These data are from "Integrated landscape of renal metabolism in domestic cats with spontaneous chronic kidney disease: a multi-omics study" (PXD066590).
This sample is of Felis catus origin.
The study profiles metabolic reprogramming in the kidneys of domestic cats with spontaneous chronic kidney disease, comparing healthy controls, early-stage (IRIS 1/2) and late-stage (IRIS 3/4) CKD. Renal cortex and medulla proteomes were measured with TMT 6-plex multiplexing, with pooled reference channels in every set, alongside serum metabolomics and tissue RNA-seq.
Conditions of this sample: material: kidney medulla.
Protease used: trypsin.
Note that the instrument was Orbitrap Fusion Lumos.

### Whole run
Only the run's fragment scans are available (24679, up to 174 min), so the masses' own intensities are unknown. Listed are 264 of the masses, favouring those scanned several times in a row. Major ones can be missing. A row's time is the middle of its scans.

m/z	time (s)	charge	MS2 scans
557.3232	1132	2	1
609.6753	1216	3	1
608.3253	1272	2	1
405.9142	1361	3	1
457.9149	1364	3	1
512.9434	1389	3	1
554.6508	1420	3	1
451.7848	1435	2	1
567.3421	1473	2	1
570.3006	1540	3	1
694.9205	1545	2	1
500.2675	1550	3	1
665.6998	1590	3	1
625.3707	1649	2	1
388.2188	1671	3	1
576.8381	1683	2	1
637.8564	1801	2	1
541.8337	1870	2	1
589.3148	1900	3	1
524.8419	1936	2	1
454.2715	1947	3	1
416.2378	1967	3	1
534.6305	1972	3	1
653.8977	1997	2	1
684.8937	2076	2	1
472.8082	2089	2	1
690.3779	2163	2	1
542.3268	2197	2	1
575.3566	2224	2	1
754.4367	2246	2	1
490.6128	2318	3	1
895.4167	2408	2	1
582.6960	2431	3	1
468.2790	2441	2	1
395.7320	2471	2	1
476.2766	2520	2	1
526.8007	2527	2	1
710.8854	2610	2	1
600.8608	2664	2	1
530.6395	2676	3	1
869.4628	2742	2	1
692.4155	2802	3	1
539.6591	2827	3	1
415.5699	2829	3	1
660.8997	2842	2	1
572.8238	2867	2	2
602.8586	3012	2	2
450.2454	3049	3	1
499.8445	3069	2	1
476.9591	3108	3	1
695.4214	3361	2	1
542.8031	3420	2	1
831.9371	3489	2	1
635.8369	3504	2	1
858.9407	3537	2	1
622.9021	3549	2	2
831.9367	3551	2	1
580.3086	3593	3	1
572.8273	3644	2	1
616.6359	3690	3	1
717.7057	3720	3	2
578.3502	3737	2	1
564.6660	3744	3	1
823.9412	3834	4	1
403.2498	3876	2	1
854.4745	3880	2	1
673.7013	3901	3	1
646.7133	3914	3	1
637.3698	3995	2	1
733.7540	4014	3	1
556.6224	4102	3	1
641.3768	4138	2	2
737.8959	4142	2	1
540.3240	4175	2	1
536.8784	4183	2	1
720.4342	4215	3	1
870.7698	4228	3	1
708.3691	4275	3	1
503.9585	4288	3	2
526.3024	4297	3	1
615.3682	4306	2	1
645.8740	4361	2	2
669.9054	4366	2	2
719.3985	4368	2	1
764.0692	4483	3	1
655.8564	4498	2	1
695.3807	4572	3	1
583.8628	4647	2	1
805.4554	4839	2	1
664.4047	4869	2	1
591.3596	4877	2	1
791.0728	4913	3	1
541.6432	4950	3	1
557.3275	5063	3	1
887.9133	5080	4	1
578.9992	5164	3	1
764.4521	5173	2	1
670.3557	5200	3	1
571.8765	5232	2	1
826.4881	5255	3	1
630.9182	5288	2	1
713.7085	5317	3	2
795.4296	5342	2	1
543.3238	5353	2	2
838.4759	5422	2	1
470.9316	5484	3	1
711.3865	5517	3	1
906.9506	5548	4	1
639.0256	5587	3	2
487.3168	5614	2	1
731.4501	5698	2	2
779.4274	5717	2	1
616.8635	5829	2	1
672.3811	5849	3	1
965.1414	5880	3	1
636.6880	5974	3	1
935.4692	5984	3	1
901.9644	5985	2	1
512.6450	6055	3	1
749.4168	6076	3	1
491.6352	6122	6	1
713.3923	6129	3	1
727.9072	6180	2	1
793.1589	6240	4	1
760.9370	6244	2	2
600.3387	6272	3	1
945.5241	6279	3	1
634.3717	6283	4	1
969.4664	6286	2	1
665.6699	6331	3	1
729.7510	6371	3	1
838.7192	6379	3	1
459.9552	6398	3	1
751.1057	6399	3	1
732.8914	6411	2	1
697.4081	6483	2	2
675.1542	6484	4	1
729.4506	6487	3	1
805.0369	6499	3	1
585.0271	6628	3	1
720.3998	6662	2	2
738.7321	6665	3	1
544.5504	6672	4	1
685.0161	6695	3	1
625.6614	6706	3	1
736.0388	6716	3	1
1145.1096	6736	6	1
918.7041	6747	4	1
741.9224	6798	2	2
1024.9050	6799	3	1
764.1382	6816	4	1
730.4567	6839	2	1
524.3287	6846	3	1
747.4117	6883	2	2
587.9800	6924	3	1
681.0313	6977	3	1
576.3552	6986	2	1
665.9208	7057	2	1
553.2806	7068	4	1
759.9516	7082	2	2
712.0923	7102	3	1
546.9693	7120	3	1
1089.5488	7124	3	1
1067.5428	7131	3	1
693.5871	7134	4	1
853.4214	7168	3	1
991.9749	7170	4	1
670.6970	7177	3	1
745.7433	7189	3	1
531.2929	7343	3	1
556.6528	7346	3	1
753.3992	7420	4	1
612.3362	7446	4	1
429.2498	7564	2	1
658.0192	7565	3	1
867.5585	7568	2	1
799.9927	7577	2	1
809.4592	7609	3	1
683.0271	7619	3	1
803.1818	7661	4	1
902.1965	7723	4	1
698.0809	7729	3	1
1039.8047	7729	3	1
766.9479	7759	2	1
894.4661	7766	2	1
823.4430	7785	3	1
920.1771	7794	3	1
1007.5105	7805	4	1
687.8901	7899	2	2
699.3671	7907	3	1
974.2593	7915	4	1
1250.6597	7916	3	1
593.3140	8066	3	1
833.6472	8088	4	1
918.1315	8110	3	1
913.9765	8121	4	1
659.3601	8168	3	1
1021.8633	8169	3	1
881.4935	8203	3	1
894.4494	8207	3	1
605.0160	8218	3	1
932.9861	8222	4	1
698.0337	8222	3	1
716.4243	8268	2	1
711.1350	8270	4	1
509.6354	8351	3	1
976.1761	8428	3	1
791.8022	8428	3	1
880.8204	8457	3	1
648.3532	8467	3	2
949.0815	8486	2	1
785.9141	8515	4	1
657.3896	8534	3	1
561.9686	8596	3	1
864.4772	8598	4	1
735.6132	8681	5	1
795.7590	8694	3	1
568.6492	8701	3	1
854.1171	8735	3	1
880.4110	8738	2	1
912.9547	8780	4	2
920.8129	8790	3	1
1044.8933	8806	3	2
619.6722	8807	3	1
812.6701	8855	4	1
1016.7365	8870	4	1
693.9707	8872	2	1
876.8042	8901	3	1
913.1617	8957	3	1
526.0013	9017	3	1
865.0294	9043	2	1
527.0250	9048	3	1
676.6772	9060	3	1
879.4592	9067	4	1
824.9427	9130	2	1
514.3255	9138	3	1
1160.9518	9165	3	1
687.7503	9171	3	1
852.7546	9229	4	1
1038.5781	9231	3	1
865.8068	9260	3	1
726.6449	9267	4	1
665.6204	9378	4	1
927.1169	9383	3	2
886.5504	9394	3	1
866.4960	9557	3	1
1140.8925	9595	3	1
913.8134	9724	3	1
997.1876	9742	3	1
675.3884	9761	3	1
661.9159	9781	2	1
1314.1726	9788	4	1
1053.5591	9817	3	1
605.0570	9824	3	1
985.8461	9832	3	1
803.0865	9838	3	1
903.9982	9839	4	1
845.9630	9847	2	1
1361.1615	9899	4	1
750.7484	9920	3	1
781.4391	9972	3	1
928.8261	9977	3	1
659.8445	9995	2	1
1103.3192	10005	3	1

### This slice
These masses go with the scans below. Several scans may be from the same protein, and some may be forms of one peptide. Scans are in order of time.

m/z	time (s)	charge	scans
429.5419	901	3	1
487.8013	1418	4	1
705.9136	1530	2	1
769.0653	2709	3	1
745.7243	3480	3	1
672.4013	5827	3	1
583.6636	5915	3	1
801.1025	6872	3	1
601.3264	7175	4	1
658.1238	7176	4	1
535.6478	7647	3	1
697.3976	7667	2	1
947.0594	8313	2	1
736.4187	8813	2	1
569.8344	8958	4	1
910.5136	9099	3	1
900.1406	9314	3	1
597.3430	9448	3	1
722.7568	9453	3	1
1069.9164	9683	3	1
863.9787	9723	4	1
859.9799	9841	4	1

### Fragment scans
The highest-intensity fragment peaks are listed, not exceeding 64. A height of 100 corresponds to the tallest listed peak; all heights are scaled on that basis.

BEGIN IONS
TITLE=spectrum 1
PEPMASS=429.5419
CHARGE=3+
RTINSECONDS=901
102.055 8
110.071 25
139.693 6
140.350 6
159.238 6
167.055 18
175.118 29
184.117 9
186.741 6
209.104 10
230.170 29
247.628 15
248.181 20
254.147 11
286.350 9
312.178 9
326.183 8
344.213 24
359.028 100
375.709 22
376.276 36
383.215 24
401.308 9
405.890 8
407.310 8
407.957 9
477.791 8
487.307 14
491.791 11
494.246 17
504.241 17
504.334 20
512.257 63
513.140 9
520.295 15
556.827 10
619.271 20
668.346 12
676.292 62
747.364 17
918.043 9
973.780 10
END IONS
Fragment ions:
175.118 y1
312.178 y2
383.215 y3
512.257 y4
668.346 y6
344.213 b1
504.241 b2
619.271 b3
676.292 b4
494.246 y4-H2O
247.628 y4-H2O++
209.104 internal AH
102.055 Imm-E
110.071 Imm-H
230.170 whole tag
Interpretation: (+229.16)-NC(+57.02)DGVEAHR - 0.99
Source protein: Pregnancy zone protein-like (PZP, A0ABI7YCX2)

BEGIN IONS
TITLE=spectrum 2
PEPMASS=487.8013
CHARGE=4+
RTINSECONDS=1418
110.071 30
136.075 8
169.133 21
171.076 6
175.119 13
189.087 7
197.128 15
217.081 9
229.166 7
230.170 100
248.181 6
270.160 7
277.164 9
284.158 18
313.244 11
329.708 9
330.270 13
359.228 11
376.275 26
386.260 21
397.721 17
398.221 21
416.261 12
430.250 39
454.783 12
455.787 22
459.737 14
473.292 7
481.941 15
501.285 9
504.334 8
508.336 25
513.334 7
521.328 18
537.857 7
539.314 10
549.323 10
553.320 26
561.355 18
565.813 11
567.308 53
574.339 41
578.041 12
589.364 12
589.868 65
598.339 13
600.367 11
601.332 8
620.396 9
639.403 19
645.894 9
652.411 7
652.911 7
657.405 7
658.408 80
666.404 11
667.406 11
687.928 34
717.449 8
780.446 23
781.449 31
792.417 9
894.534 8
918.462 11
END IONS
Fragment ions:
376.275 y1
504.334 y2
561.355 y3
658.408 y4
329.708 y4++
508.336 y5++
589.868 y6++
639.403 y7++
687.928 y8++
578.041 y9+++
217.081 b2
574.339 b3
645.894 b7++
189.087 a2
620.396 internal VYK(+229.16)
717.449 internal K(+229.16)PVY
136.075 Imm-Y
230.170 whole tag
Interpretation: TDK(+229.16)PVYK(+229.16)PGQK(+229.16) - 0.99
Source protein: Pregnancy zone protein-like (PZP, A0ABI7YCX2)

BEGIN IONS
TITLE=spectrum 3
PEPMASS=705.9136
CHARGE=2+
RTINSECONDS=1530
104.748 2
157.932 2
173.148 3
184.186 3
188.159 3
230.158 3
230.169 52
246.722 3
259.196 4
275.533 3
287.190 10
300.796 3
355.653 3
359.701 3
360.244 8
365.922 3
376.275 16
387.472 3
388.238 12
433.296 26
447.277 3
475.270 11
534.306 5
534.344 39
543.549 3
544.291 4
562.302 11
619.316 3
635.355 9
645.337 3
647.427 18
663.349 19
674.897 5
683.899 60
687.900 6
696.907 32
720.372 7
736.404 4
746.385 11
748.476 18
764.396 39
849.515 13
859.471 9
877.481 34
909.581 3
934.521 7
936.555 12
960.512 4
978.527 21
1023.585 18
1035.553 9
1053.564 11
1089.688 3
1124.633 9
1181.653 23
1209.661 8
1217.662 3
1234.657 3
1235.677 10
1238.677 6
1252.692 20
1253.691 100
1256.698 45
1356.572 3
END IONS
Fragment ions:
376.275 y1
433.296 y2
534.344 y3
647.427 y4
748.476 y5
849.515 y6
936.555 y7
1023.585 y8
1124.633 y9
287.190 b1
388.238 b2
475.270 b3
562.302 b4
663.349 b5
764.396 b6
877.481 b7
978.527 b8
1035.553 b9
544.291 b4-H2O
645.337 b5-H2O
746.385 b6-H2O
859.471 b7-H2O
960.512 b8-H2O
259.196 a1
360.244 a2
447.277 a3
534.306 a4
635.355 a5
736.404 a6
696.907 p-H2O++
230.169 whole tag
Interpretation: (+229.16)-GTSSTTITGK(+229.16) - 0.99
Source protein: Plasminogen (PLG, A0ABI7ZLQ3)

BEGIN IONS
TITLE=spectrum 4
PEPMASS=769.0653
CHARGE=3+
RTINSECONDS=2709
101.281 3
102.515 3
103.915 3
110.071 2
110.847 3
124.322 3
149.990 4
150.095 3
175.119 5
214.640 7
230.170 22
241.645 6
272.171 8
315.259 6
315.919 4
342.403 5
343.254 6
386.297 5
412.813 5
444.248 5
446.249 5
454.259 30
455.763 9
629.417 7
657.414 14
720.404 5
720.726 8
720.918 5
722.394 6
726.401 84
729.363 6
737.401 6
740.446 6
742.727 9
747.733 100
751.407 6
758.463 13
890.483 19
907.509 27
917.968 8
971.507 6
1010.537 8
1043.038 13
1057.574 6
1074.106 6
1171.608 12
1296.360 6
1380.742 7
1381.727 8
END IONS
Fragment ions:
175.119 y1
272.171 y2
214.640 y3++
971.507 y8
343.254 b1
657.414 b4
758.463 b5
907.509 y8-CH4SO
740.446 b5-H2O
1057.574 b8-CH4SO
315.259 a1
629.417 a4
747.733 p-CH4SO+++
230.170 whole tag
Interpretation: (+229.16)-IQSVTM(+15.99)SENVPAM(+15.99)VERPR - 0.90
Source protein: Pregnancy zone protein-like (PZP, A0ABI7YCX2)

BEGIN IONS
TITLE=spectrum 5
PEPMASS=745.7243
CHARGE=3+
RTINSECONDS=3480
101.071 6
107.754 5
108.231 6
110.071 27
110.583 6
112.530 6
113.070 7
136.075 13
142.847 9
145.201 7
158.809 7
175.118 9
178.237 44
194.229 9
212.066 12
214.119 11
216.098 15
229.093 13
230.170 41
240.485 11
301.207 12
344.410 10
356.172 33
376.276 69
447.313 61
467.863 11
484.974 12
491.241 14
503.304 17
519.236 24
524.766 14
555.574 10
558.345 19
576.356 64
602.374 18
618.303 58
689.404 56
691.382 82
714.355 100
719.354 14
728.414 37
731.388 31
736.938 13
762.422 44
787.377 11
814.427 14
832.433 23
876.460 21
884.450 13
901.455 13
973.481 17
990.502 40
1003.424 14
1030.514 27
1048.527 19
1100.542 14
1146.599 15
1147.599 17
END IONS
Fragment ions:
376.276 y1
447.313 y2
576.356 y3
691.382 y4
762.422 y5
876.460 y6
990.502 y7
356.172 b3
519.236 b4
618.303 b5
731.388 b6
832.433 b7
1146.599 b10
558.345 y3-H2O
973.481 y7-NH3
814.427 b7-H2O
901.455 b8-H2O
491.241 a4
214.119 internal VN
216.098 internal SQ
229.093 internal NN
101.071 Imm-Q
110.071 Imm-H
136.075 Imm-Y
230.170 whole tag
1147.599 b10 13C
Interpretation: FAHYVITSQVVNNADEAK(+229.16) - 0.99
Source protein: Inter-alpha-trypsin inhibitor heavy chain H1 (ITIH1, A0ABI8AD18)

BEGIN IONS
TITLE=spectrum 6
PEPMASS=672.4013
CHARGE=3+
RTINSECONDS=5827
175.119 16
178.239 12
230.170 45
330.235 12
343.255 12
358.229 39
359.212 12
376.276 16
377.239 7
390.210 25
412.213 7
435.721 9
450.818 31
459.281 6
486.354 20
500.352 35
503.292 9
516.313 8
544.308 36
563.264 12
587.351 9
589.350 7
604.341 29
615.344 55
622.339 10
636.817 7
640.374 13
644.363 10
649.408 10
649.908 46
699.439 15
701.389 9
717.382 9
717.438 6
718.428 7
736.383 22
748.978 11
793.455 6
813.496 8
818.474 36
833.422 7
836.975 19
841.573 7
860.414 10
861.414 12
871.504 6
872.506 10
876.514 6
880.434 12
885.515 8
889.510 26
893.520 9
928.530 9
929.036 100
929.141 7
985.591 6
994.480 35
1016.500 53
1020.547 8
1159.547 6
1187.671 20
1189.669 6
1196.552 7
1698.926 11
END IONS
Fragment ions:
175.119 y1
390.210 y4
717.382 y7
1016.500 y10
793.455 y13++
836.975 y14++
343.255 b1
450.818 b4++
500.352 b5++
649.908 b8++
699.439 b9++
748.978 b10++
813.496 b11++
885.515 b13++
876.514 b13-H2O++
230.170 whole tag
Interpretation: (+229.16)-LSLK(+229.16)VPSDVVEGSAR - 0.99
Source protein: Pregnancy zone protein-like (PZP, A0ABI7YCX2)

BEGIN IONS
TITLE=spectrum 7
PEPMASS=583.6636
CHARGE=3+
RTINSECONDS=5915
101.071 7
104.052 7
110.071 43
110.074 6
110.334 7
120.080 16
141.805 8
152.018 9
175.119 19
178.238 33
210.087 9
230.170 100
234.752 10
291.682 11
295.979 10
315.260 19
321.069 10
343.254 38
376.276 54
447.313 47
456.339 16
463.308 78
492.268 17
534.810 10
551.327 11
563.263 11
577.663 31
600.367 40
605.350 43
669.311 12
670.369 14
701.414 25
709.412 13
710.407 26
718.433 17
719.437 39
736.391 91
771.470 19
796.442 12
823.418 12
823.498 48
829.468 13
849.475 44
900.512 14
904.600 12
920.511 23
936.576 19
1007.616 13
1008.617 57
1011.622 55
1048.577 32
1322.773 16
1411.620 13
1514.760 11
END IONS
Fragment ions:
376.276 y1
463.308 y2
600.367 y3
701.414 y4
829.468 y5
900.512 y6
492.268 b2
605.350 b3
736.391 b4
849.475 b5
920.511 b6
1048.577 b7
291.682 y3-H2O++
577.663 p-H2O+++
101.071 Imm-Q
104.052 Imm-M
110.071 Imm-H
120.080 Imm-F
230.170 whole tag
Interpretation: (+229.16)-DFLMLAQTHSK(+229.16) - 0.99
Source protein: Oxysterol-binding protein (OSBP, A0ABI8APW9)

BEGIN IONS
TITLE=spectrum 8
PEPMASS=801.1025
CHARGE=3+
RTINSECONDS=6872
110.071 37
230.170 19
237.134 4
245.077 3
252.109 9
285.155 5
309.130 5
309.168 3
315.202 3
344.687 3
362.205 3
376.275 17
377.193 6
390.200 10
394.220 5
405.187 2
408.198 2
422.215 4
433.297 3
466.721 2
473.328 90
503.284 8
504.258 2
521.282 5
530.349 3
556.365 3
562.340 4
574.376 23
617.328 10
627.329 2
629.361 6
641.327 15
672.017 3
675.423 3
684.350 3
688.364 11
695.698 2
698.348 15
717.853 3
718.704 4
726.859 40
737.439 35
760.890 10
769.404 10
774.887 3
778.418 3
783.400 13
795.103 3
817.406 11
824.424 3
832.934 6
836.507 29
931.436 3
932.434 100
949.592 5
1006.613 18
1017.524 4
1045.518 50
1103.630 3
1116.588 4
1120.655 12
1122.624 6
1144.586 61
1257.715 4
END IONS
Fragment ions:
376.275 y1
473.328 y2
574.376 y3
737.439 y4
836.507 y5
949.592 y6
1006.613 y7
1120.655 y8
1257.715 y9
629.361 y9++
390.200 b1
503.284 b2
617.328 b3
688.364 b4
817.406 b5
932.434 b6
1045.518 b7
1144.586 b8
641.327 b9++
698.348 b10++
726.859 b11++
783.400 b12++
832.934 b13++
556.365 y3-H2O
1103.630 y8-NH3
717.853 b11-H2O++
774.887 b12-NH3++
824.424 b13-NH3++
362.205 a1
1017.524 a7
1116.588 a8
795.103 p-H2O+++
237.134 internal VH
245.077 internal ED
252.109 internal HN
285.155 internal NGI
309.130 internal HNG
408.198 internal VHNG
422.215 internal HNGI
110.071 Imm-H
230.170 whole tag
Interpretation: (+229.16)-C(+57.02)INAEDIVHNGIVYTPK(+229.16) - 0.99
Source protein: Pregnancy zone protein-like (PZP, A0ABI7YCX2)

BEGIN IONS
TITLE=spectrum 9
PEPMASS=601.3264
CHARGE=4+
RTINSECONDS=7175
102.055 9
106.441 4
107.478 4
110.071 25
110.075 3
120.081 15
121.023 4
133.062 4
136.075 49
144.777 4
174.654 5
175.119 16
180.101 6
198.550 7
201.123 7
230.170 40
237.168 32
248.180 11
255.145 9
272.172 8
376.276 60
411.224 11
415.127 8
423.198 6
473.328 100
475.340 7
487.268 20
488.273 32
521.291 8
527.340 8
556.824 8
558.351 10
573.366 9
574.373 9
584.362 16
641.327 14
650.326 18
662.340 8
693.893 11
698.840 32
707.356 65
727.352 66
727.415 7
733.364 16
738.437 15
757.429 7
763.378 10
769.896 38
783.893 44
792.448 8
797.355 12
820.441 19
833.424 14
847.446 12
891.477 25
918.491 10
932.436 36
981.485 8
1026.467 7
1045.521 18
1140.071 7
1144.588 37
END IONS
Compared with scan 8, this peptide measures about 0.99 Da heavier. Recurring here: scan 8's b6, b7, b8, b9++, y1, y2 and y3. Shifted by that mass, divided by the ion's charge: scan 8's b10++ to 698.840, b11++ to 727.352, b12++ to 783.893, b13++ to 833.424.
Fragment ions:
376.276 y1
473.328 y2
237.168 y2++
574.373 y3
932.436 b6
1045.521 b7
1144.588 b8
641.327 b9++
698.840 b10++
727.352 b11++
783.893 b12++
833.424 b13++
727.415 y11-NH3++
423.198 internal HN(+0.98)GI
102.055 Imm-E
110.071 Imm-H
136.075 Imm-Y
230.170 whole tag
Interpretation: (+229.16)-C(+57.02)INAEDIVHN(+0.98)GIVYTPK(+229.16) - 0.98
Source protein: Pregnancy zone protein-like (PZP, A0ABI7YCX2)

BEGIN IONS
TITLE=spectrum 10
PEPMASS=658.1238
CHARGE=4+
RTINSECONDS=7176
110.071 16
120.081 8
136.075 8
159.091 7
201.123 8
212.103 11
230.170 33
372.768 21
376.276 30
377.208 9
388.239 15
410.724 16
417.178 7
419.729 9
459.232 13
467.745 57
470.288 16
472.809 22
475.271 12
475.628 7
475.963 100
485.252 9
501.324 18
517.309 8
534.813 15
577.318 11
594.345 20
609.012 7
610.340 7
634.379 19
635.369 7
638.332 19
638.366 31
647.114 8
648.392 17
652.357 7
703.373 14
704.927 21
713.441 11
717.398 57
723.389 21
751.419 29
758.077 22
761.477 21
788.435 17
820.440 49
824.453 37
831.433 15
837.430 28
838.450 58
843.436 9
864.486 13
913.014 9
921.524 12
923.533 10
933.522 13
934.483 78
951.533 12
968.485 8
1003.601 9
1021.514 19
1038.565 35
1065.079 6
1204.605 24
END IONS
Fragment ions:
376.276 y1
372.768 y4++
472.809 y6++
713.441 y10++
475.963 y10+++
921.524 y14++
638.366 y15+++
1065.079 y17++
388.239 b2
501.324 b3
717.398 b5
788.435 b6
1204.605 b10
843.436 b14++
704.927 y10-NH3++
864.486 y13-NH3++
913.014 y14-NH3++
417.178 internal PGFD
120.081 Imm-F
230.170 whole tag
Interpretation: (+229.16)-GTITDAPGFDPLRDAEVLRK(+229.16) - 0.90
Source protein: Annexin (ANXA11, A0ABI7Z3U0)

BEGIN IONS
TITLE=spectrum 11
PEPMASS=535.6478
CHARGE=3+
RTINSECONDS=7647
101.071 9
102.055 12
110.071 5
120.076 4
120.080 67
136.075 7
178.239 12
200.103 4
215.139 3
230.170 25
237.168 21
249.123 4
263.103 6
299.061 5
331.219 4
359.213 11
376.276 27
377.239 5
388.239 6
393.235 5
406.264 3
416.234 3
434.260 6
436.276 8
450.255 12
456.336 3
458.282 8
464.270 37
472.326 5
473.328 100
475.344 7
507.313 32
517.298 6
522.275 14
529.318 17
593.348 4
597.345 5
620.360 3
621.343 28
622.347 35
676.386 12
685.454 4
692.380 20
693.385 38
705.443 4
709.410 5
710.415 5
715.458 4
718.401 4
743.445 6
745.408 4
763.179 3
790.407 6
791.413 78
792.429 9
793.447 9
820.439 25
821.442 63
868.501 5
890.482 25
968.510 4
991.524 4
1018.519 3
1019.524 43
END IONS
Fragment ions:
376.276 y1
473.328 y2
237.168 y2++
715.458 y4
359.213 b1
458.282 b2
529.318 b3
676.386 b4
791.413 b5
890.482 b6
1019.524 b7
331.219 a1
991.524 a7
263.103 internal FD
102.055 Imm-E
120.080 Imm-F
230.170 whole tag
Interpretation: (+229.16)-EVAFDVEIPK(+229.16) - 0.99
Source protein: Inter-alpha-trypsin inhibitor heavy chain H1 (ITIH1, A0ABI8AD18)

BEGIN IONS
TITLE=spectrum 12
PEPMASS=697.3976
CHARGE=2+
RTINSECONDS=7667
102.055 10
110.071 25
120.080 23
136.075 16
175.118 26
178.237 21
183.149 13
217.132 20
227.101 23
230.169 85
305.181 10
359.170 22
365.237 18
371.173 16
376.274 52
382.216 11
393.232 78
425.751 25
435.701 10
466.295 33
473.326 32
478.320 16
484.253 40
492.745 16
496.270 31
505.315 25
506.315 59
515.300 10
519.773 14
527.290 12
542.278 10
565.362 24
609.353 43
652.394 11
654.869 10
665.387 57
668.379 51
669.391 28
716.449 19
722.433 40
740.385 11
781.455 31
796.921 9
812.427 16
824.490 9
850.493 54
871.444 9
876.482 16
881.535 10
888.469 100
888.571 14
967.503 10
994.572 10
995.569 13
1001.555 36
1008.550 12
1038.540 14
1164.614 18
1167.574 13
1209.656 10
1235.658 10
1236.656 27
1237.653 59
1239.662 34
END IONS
Fragment ions:
175.118 y1
888.469 y7
1001.555 y8
393.232 b1
506.315 b2
716.449 b4
876.482 b5
871.444 y7-NH3
365.237 a1
478.320 a2
371.173 internal PIC(+57.02)
484.253 internal IPIC(+57.02)
120.080 Imm-F
136.075 Imm-Y
230.169 whole tag
Interpretation: (+229.16)-YIPIC(+57.02)PVFR - 0.99
Source protein: Solute carrier family 23 member 1 (SLC23A1, A0ABI7ZQD3)

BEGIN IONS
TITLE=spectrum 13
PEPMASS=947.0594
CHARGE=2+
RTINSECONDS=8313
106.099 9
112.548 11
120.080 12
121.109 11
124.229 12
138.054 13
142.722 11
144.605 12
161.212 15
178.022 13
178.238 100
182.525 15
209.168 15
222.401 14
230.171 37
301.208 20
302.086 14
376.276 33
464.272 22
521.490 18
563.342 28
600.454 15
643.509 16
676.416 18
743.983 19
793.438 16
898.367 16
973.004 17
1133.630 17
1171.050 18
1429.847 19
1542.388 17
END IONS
Fragment ions:
376.276 y1
1429.847 y12
301.208 b1
464.272 b2
563.342 b3
676.416 b4
1133.630 b9
230.171 whole tag
Interpretation: (+229.16)-AYVLGSEALAAELK(+229.16) - 0.90
Source protein: Glycerol-3-phosphate phosphatase (PGP, A0ABI7WIH8)

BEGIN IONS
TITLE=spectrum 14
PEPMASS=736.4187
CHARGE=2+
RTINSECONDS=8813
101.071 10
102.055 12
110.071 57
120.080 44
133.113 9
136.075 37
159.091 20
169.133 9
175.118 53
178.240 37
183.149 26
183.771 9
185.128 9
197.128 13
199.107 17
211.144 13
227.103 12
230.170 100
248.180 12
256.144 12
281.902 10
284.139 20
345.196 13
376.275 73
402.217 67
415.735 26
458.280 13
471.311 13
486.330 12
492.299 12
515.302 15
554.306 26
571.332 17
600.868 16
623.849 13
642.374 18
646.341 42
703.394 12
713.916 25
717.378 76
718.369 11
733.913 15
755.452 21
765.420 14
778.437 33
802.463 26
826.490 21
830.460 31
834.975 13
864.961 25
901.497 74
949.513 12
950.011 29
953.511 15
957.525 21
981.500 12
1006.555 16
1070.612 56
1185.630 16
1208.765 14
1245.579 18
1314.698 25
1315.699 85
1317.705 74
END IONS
Fragment ions:
175.118 y1
571.332 y4
642.374 y5
755.452 y6
826.490 y7
957.525 y8
1070.612 y9
1185.630 y10
402.217 b2
515.302 b3
646.341 b4
717.378 b5
830.460 b6
901.497 b7
554.306 y4-NH3
802.463 a6
159.091 Imm-W
230.170 whole tag
Interpretation: (+229.16)-GDIMAIAPWIR - 0.99
Source protein: Solute carrier family 23 member 1 (SLC23A1, A0ABI7ZQD3)

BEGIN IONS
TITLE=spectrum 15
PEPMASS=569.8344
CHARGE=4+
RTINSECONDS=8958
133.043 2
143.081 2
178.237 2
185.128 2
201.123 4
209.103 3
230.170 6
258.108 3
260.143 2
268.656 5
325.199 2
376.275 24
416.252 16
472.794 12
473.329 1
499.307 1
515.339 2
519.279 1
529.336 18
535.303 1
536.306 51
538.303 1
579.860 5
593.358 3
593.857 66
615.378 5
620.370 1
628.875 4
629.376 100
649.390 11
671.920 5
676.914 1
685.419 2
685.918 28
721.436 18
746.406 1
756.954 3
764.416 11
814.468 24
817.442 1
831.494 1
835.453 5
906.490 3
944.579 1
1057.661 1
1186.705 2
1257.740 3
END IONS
Fragment ions:
376.275 y1
536.306 y2
268.656 y2++
649.390 y3
325.199 y3++
764.416 y4
835.453 y5
906.490 y6
831.494 b3
416.252 b3++
944.579 b4
472.794 b4++
1057.661 b5
529.336 b5++
1186.705 b6
593.857 b6++
1257.740 b7
629.376 b7++
685.918 b8++
721.436 b9++
756.954 b10++
814.468 b11++
519.279 y2-NH3
260.143 y2-NH3++
746.406 y4-H2O
817.442 y5-H2O
620.370 b7-H2O++
676.914 b8-H2O++
143.081 internal AA
185.128 internal AI
258.108 internal AAD
133.043 Imm-C(cam)
230.170 whole tag
Interpretation: (+229.16)-EK(+229.16)DILEAIAADLC(+57.02)K(+229.16) - 0.99
Source protein: Aldehyde dehydrogenase (ALDH3A2, A0ABI7XY13)

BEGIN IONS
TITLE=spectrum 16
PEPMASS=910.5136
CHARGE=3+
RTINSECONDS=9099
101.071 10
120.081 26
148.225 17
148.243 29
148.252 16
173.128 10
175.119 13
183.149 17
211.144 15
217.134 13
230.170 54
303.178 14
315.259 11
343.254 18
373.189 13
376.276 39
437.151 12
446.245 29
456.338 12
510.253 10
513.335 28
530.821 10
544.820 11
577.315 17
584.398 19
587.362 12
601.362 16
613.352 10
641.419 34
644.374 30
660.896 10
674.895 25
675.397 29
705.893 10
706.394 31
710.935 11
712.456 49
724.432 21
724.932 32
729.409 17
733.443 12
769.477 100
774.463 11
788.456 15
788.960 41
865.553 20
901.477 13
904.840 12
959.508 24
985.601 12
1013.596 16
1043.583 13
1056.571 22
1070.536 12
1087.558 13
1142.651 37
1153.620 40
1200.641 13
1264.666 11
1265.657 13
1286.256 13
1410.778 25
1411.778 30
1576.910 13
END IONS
Fragment ions:
175.119 y1
303.178 y2
644.374 y5
959.508 y8
1056.571 y9
1153.620 y10
577.315 y10++
446.245 b2
544.820 b7++
601.362 b8++
674.895 b9++
724.432 b10++
788.456 b11++
1264.666 y11-NH3
510.253 internal PPSLD
101.071 Imm-Q
120.081 Imm-F
230.170 whole tag
675.397 b9++ 13C
724.932 b10++ 13C
788.960 b11++ 13C
Interpretation: (+229.16)-TDLRPIYIFVQPPSLDVLEQR via the M+1 peak - 0.95
Source protein: guanylate kinase (GUK1, A0ABI7ZRL9)

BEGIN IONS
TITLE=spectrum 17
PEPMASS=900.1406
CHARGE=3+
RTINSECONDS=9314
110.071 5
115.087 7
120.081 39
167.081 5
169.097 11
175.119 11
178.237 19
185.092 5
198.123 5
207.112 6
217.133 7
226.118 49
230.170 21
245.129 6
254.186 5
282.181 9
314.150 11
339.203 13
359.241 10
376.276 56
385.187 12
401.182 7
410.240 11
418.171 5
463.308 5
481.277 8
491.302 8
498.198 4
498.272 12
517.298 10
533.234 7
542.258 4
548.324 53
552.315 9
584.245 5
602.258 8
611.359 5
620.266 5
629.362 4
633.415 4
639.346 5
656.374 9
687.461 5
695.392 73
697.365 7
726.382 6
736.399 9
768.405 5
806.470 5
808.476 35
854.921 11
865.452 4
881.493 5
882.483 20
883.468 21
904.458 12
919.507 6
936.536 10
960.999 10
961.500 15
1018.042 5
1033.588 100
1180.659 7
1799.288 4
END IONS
Fragment ions:
376.276 y1
491.302 y2
548.324 y3
695.392 y4
808.476 y5
936.536 y6
1033.588 y7
517.298 y7++
1180.659 y8
629.362 b6
919.507 y6-NH3
498.272 b5-H2O
611.359 b6-H2O
881.493 b9-H2O
167.081 internal PS-H2O
169.097 internal PA
185.092 internal PS
198.123 internal PQ-CO
217.133 internal FP-CO
226.118 internal PQ
245.129 internal FP
282.181 internal PAI
339.203 internal PQI
410.240 internal PAIQ
481.277 internal PAIQA
533.234 internal PSFSN
552.315 internal PAIQAA
620.266 internal PSFSNS
120.081 Imm-F
230.170 whole tag
Interpretation: ISFPAIQAAPSFSNSFPQIFGDK(+229.16) - 0.90
Source protein: Tryptophan--tRNA ligase, cytoplasmic (WARS1, A0ABI7XNA1)

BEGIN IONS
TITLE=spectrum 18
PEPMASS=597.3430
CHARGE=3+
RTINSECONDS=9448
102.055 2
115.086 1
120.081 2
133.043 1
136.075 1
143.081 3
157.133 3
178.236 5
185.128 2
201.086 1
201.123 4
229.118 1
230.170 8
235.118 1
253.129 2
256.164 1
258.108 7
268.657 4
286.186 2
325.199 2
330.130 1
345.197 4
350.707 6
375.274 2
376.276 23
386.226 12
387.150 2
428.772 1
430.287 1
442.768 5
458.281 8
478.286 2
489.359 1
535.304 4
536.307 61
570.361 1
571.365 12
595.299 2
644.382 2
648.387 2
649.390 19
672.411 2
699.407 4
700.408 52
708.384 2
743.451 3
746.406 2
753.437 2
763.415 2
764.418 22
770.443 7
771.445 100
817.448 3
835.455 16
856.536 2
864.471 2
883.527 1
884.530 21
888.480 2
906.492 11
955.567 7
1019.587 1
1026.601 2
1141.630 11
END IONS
Against scan 15, the neutral mass is about 486.30 Da lighter. The peaks in common include scan 15's y1, y2, y2++, y3, y3++, y4, y5 and y6. Shifted by that mass: that scan's b3 to 345.197 (b1 here), b4 to 458.281 (b2 here), b5 to 571.365 (b3 here), b6 to 700.408 (b4 here), b7 to 771.445 (b5 here).
Fragment ions:
376.276 y1
536.307 y2
268.657 y2++
649.390 y3
325.199 y3++
764.418 y4
835.455 y5
906.492 y6
345.197 b1
458.281 b2
571.365 b3
700.408 b4
771.445 b5
884.530 b6
955.567 b7
1026.601 b8
1141.630 b9
746.406 y4-H2O
817.448 y5-H2O
888.480 y6-H2O
753.437 b5-H2O
430.287 a2
672.411 a4
743.451 a5
856.536 a6
115.086 internal AA-CO
143.081 internal AA
157.133 internal AI-CO
185.128 internal AI
201.086 internal EA
201.123 internal DL-CO
229.118 internal DL
256.164 internal AIA
258.108 internal AAD
102.055 Imm-E
133.043 Imm-C(cam)
230.170 whole tag
Interpretation: (+229.16)-DILEAIAADLC(+57.02)K(+229.16) - 0.99
Source protein: Aldehyde dehydrogenase (ALDH3A2, A0ABI7XY13)

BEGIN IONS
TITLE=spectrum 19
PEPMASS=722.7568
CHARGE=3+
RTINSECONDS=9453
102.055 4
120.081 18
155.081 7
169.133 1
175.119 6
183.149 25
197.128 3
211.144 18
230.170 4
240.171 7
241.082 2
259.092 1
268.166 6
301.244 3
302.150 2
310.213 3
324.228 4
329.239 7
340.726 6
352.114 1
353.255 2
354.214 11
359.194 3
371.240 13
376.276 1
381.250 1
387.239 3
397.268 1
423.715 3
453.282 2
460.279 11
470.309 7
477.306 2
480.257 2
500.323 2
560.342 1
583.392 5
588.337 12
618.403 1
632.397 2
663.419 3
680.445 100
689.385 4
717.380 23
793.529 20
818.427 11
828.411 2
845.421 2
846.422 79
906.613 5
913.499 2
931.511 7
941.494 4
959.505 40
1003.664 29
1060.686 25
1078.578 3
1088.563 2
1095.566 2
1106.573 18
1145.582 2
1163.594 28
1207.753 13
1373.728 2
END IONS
Fragment ions:
175.119 y1
371.240 y3
470.309 y4
583.392 y5
680.445 y6
340.726 y6++
793.529 y7
397.268 y7++
906.613 y8
1003.664 y9
1060.686 y10
1207.753 y11
329.239 b1
460.279 b2
588.337 b3
717.380 b4
846.422 b5
959.505 b6
1106.573 b7
1163.594 b8
1373.728 b10
354.214 y3-NH3
453.282 y4-NH3
663.419 y6-NH3
828.411 b5-H2O
941.494 b6-H2O
1088.563 b7-H2O
1145.582 b8-H2O
301.244 a1
560.342 a3
689.385 a4
818.427 a5
931.511 a6
1078.578 a7
155.081 internal GP
169.133 internal VP-CO
183.149 internal PI-CO
197.128 internal VP
211.144 internal PI
241.082 internal EE-H2O
259.092 internal EE
268.166 internal GPI
302.150 internal FGP
310.213 internal PIV
324.228 internal PIL
381.250 internal GPIL
102.055 Imm-E
120.081 Imm-F
230.170 whole tag
Interpretation: (+229.16)-VMQEEIFGPILPIVPVR - 0.99
Source protein: Aldehyde dehydrogenase (ALDH3A2, A0ABI7XY13)

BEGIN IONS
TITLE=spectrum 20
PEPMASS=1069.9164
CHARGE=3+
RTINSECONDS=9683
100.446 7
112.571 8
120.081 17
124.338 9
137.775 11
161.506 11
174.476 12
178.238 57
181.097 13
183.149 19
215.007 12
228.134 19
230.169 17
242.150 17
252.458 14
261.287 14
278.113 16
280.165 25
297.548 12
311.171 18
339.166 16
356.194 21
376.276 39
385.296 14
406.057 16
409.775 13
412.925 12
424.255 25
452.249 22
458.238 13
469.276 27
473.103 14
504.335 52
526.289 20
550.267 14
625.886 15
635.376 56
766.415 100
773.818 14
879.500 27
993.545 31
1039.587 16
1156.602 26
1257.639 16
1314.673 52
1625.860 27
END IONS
Fragment ions:
376.276 y1
504.335 y2
635.376 y3
766.415 y4
879.500 y5
993.545 y6
1156.602 y7
1314.673 y9
1625.860 y12
242.150 b2
356.194 b4
469.276 b5
339.166 b4-NH3
452.249 b5-NH3
1039.587 b10-H2O
228.134 internal NI
278.113 internal YN
526.289 internal PLSVE
120.081 Imm-F
230.169 whole tag
Interpretation: LQGGLIQLSFPLSVEPTLGTYNIMMQK(+229.16) - 0.99
Source protein: Pregnancy zone protein-like (PZP, A0ABI7YCX2)

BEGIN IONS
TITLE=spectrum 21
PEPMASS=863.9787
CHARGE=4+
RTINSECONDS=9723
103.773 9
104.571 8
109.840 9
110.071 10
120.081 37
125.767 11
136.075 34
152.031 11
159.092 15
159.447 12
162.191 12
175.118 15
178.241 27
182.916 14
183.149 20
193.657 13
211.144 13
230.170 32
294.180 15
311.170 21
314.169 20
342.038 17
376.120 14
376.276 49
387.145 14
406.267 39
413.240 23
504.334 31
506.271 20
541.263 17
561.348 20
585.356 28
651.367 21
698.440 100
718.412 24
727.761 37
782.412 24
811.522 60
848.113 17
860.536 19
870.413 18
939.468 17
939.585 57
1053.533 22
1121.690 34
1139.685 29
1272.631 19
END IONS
Fragment ions:
376.276 y1
504.334 y2
651.367 y3
782.412 y4
585.356 b4
698.440 b5
811.522 b6
939.585 b7
1139.685 b9
718.412 y4-CH4SO
1121.690 b9-H2O
183.149 internal PL-CO
211.144 internal PL
120.081 Imm-F
136.075 Imm-Y
230.170 whole tag
Interpretation: (+229.16)-LQGGLIQLSFPLSVEPTLGTYNIMM(+15.99)QK(+229.16) - 0.85
Source protein: Pregnancy zone protein-like (PZP, A0ABI7YCX2)

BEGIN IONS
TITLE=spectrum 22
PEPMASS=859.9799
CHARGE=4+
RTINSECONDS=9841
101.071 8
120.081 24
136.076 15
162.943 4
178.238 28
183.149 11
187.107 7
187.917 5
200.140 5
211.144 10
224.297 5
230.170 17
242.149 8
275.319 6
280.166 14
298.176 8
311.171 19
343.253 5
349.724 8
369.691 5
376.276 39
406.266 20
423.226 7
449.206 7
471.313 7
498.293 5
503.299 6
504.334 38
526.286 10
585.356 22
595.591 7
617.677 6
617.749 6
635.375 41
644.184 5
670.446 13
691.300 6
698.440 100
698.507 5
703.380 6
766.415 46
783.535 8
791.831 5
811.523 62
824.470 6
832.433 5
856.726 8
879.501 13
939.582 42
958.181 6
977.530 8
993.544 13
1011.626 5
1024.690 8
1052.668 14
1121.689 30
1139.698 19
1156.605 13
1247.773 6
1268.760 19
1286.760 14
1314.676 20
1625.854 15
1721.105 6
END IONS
Compared with scan 20, the neutral mass is about 229.16 Da heavier. Shared peaks include scan 20's y2, y3, y4, y5, y6, y7, y9 and y12. Moved by the same mass: that scan's b2 to 471.313, b4 to 585.356, b5 to 698.440.
Fragment ions:
376.276 y1
504.334 y2
635.375 y3
766.415 y4
879.501 y5
993.544 y6
1156.605 y7
1314.676 y9
1625.854 y12
343.253 b1
471.313 b2
585.356 b4
698.440 b5
811.523 b6
939.582 b7
1052.668 b8
1139.698 b9
1286.760 b10
1121.689 b9-H2O
1268.760 b10-H2O
670.446 a5
783.535 a6
183.149 internal PL-CO
187.107 internal SV
211.144 internal PL
242.149 internal IQ
280.166 internal PLS-H2O
298.176 internal PLS
526.286 internal PLSVE
101.071 Imm-Q
120.081 Imm-F
136.076 Imm-Y
230.170 whole tag
Interpretation: (+229.16)-LQGGLIQLSFPLSVEPTLGTYNIMMQK(+229.16) - 0.99
Source protein: Pregnancy zone protein-like (PZP, A0ABI7YCX2)

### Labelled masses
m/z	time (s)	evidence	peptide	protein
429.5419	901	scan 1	(+229.16)-NC(+57.02)DGVEAHR	PZP
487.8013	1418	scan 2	TDK(+229.16)PVYK(+229.16)PGQK(+229.16)	PZP
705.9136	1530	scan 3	(+229.16)-GTSSTTITGK(+229.16)	PLG
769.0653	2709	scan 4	(+229.16)-IQSVTM(+15.99)SENVPAM(+15.99)VERPR	PZP
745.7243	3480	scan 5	FAHYVITSQVVNNADEAK(+229.16)	ITIH1
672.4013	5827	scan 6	(+229.16)-LSLK(+229.16)VPSDVVEGSAR	PZP
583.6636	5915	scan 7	(+229.16)-DFLMLAQTHSK(+229.16)	OSBP
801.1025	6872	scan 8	(+229.16)-C(+57.02)INAEDIVHNGIVYTPK(+229.16)	PZP
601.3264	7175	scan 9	(+229.16)-C(+57.02)INAEDIVHN(+0.98)GIVYTPK(+229.16)	PZP
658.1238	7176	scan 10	(+229.16)-GTITDAPGFDPLRDAEVLRK(+229.16)	ANXA11
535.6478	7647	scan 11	(+229.16)-EVAFDVEIPK(+229.16)	ITIH1
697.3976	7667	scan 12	(+229.16)-YIPIC(+57.02)PVFR	SLC23A1
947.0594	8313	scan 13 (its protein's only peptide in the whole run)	(+229.16)-AYVLGSEALAAELK(+229.16)	PGP (rests on one peptide)
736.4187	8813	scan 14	(+229.16)-GDIMAIAPWIR	SLC23A1
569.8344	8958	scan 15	(+229.16)-EK(+229.16)DILEAIAADLC(+57.02)K(+229.16)	ALDH3A2
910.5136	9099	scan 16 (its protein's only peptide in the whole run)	(+229.16)-TDLRPIYIFVQPPSLDVLEQR via the M+1 peak	GUK1 (rests on one peptide)
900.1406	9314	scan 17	ISFPAIQAAPSFSNSFPQIFGDK(+229.16)	WARS1
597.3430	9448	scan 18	(+229.16)-DILEAIAADLC(+57.02)K(+229.16)	ALDH3A2
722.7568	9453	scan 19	(+229.16)-VMQEEIFGPILPIVPVR	ALDH3A2
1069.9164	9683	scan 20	LQGGLIQLSFPLSVEPTLGTYNIMMQK(+229.16)	PZP
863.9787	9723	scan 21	(+229.16)-LQGGLIQLSFPLSVEPTLGTYNIMM(+15.99)QK(+229.16)	PZP
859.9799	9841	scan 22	(+229.16)-LQGGLIQLSFPLSVEPTLGTYNIMMQK(+229.16)	PZP

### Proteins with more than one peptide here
- Scans 1, 2, 4, 6, 8, 9, 20, 21 and 22: 6 peptides of Pregnancy zone protein-like (PZP, A0ABI7YCX2). These scans cover residues 130-140, 180-206, 641-657, 717-734, 938-952 and 1360-1368 of its 1485 residues.
- Scans 5 and 11: 2 peptides of Inter-alpha-trypsin inhibitor heavy chain H1 (ITIH1, A0ABI8AD18). These scans cover residues 65-92 of its 910 residues.
- Scans 12 and 14: 2 peptides of Solute carrier family 23 member 1 (SLC23A1, A0ABI7ZQD3). These scans cover residues 337-347 and 604-612 of its 640 residues.
- Scans 15, 18 and 19: 3 peptides of Aldehyde dehydrogenase (ALDH3A2, A0ABI7XY13). These scans cover residues 38-51 and 327-343 of its 515 residues.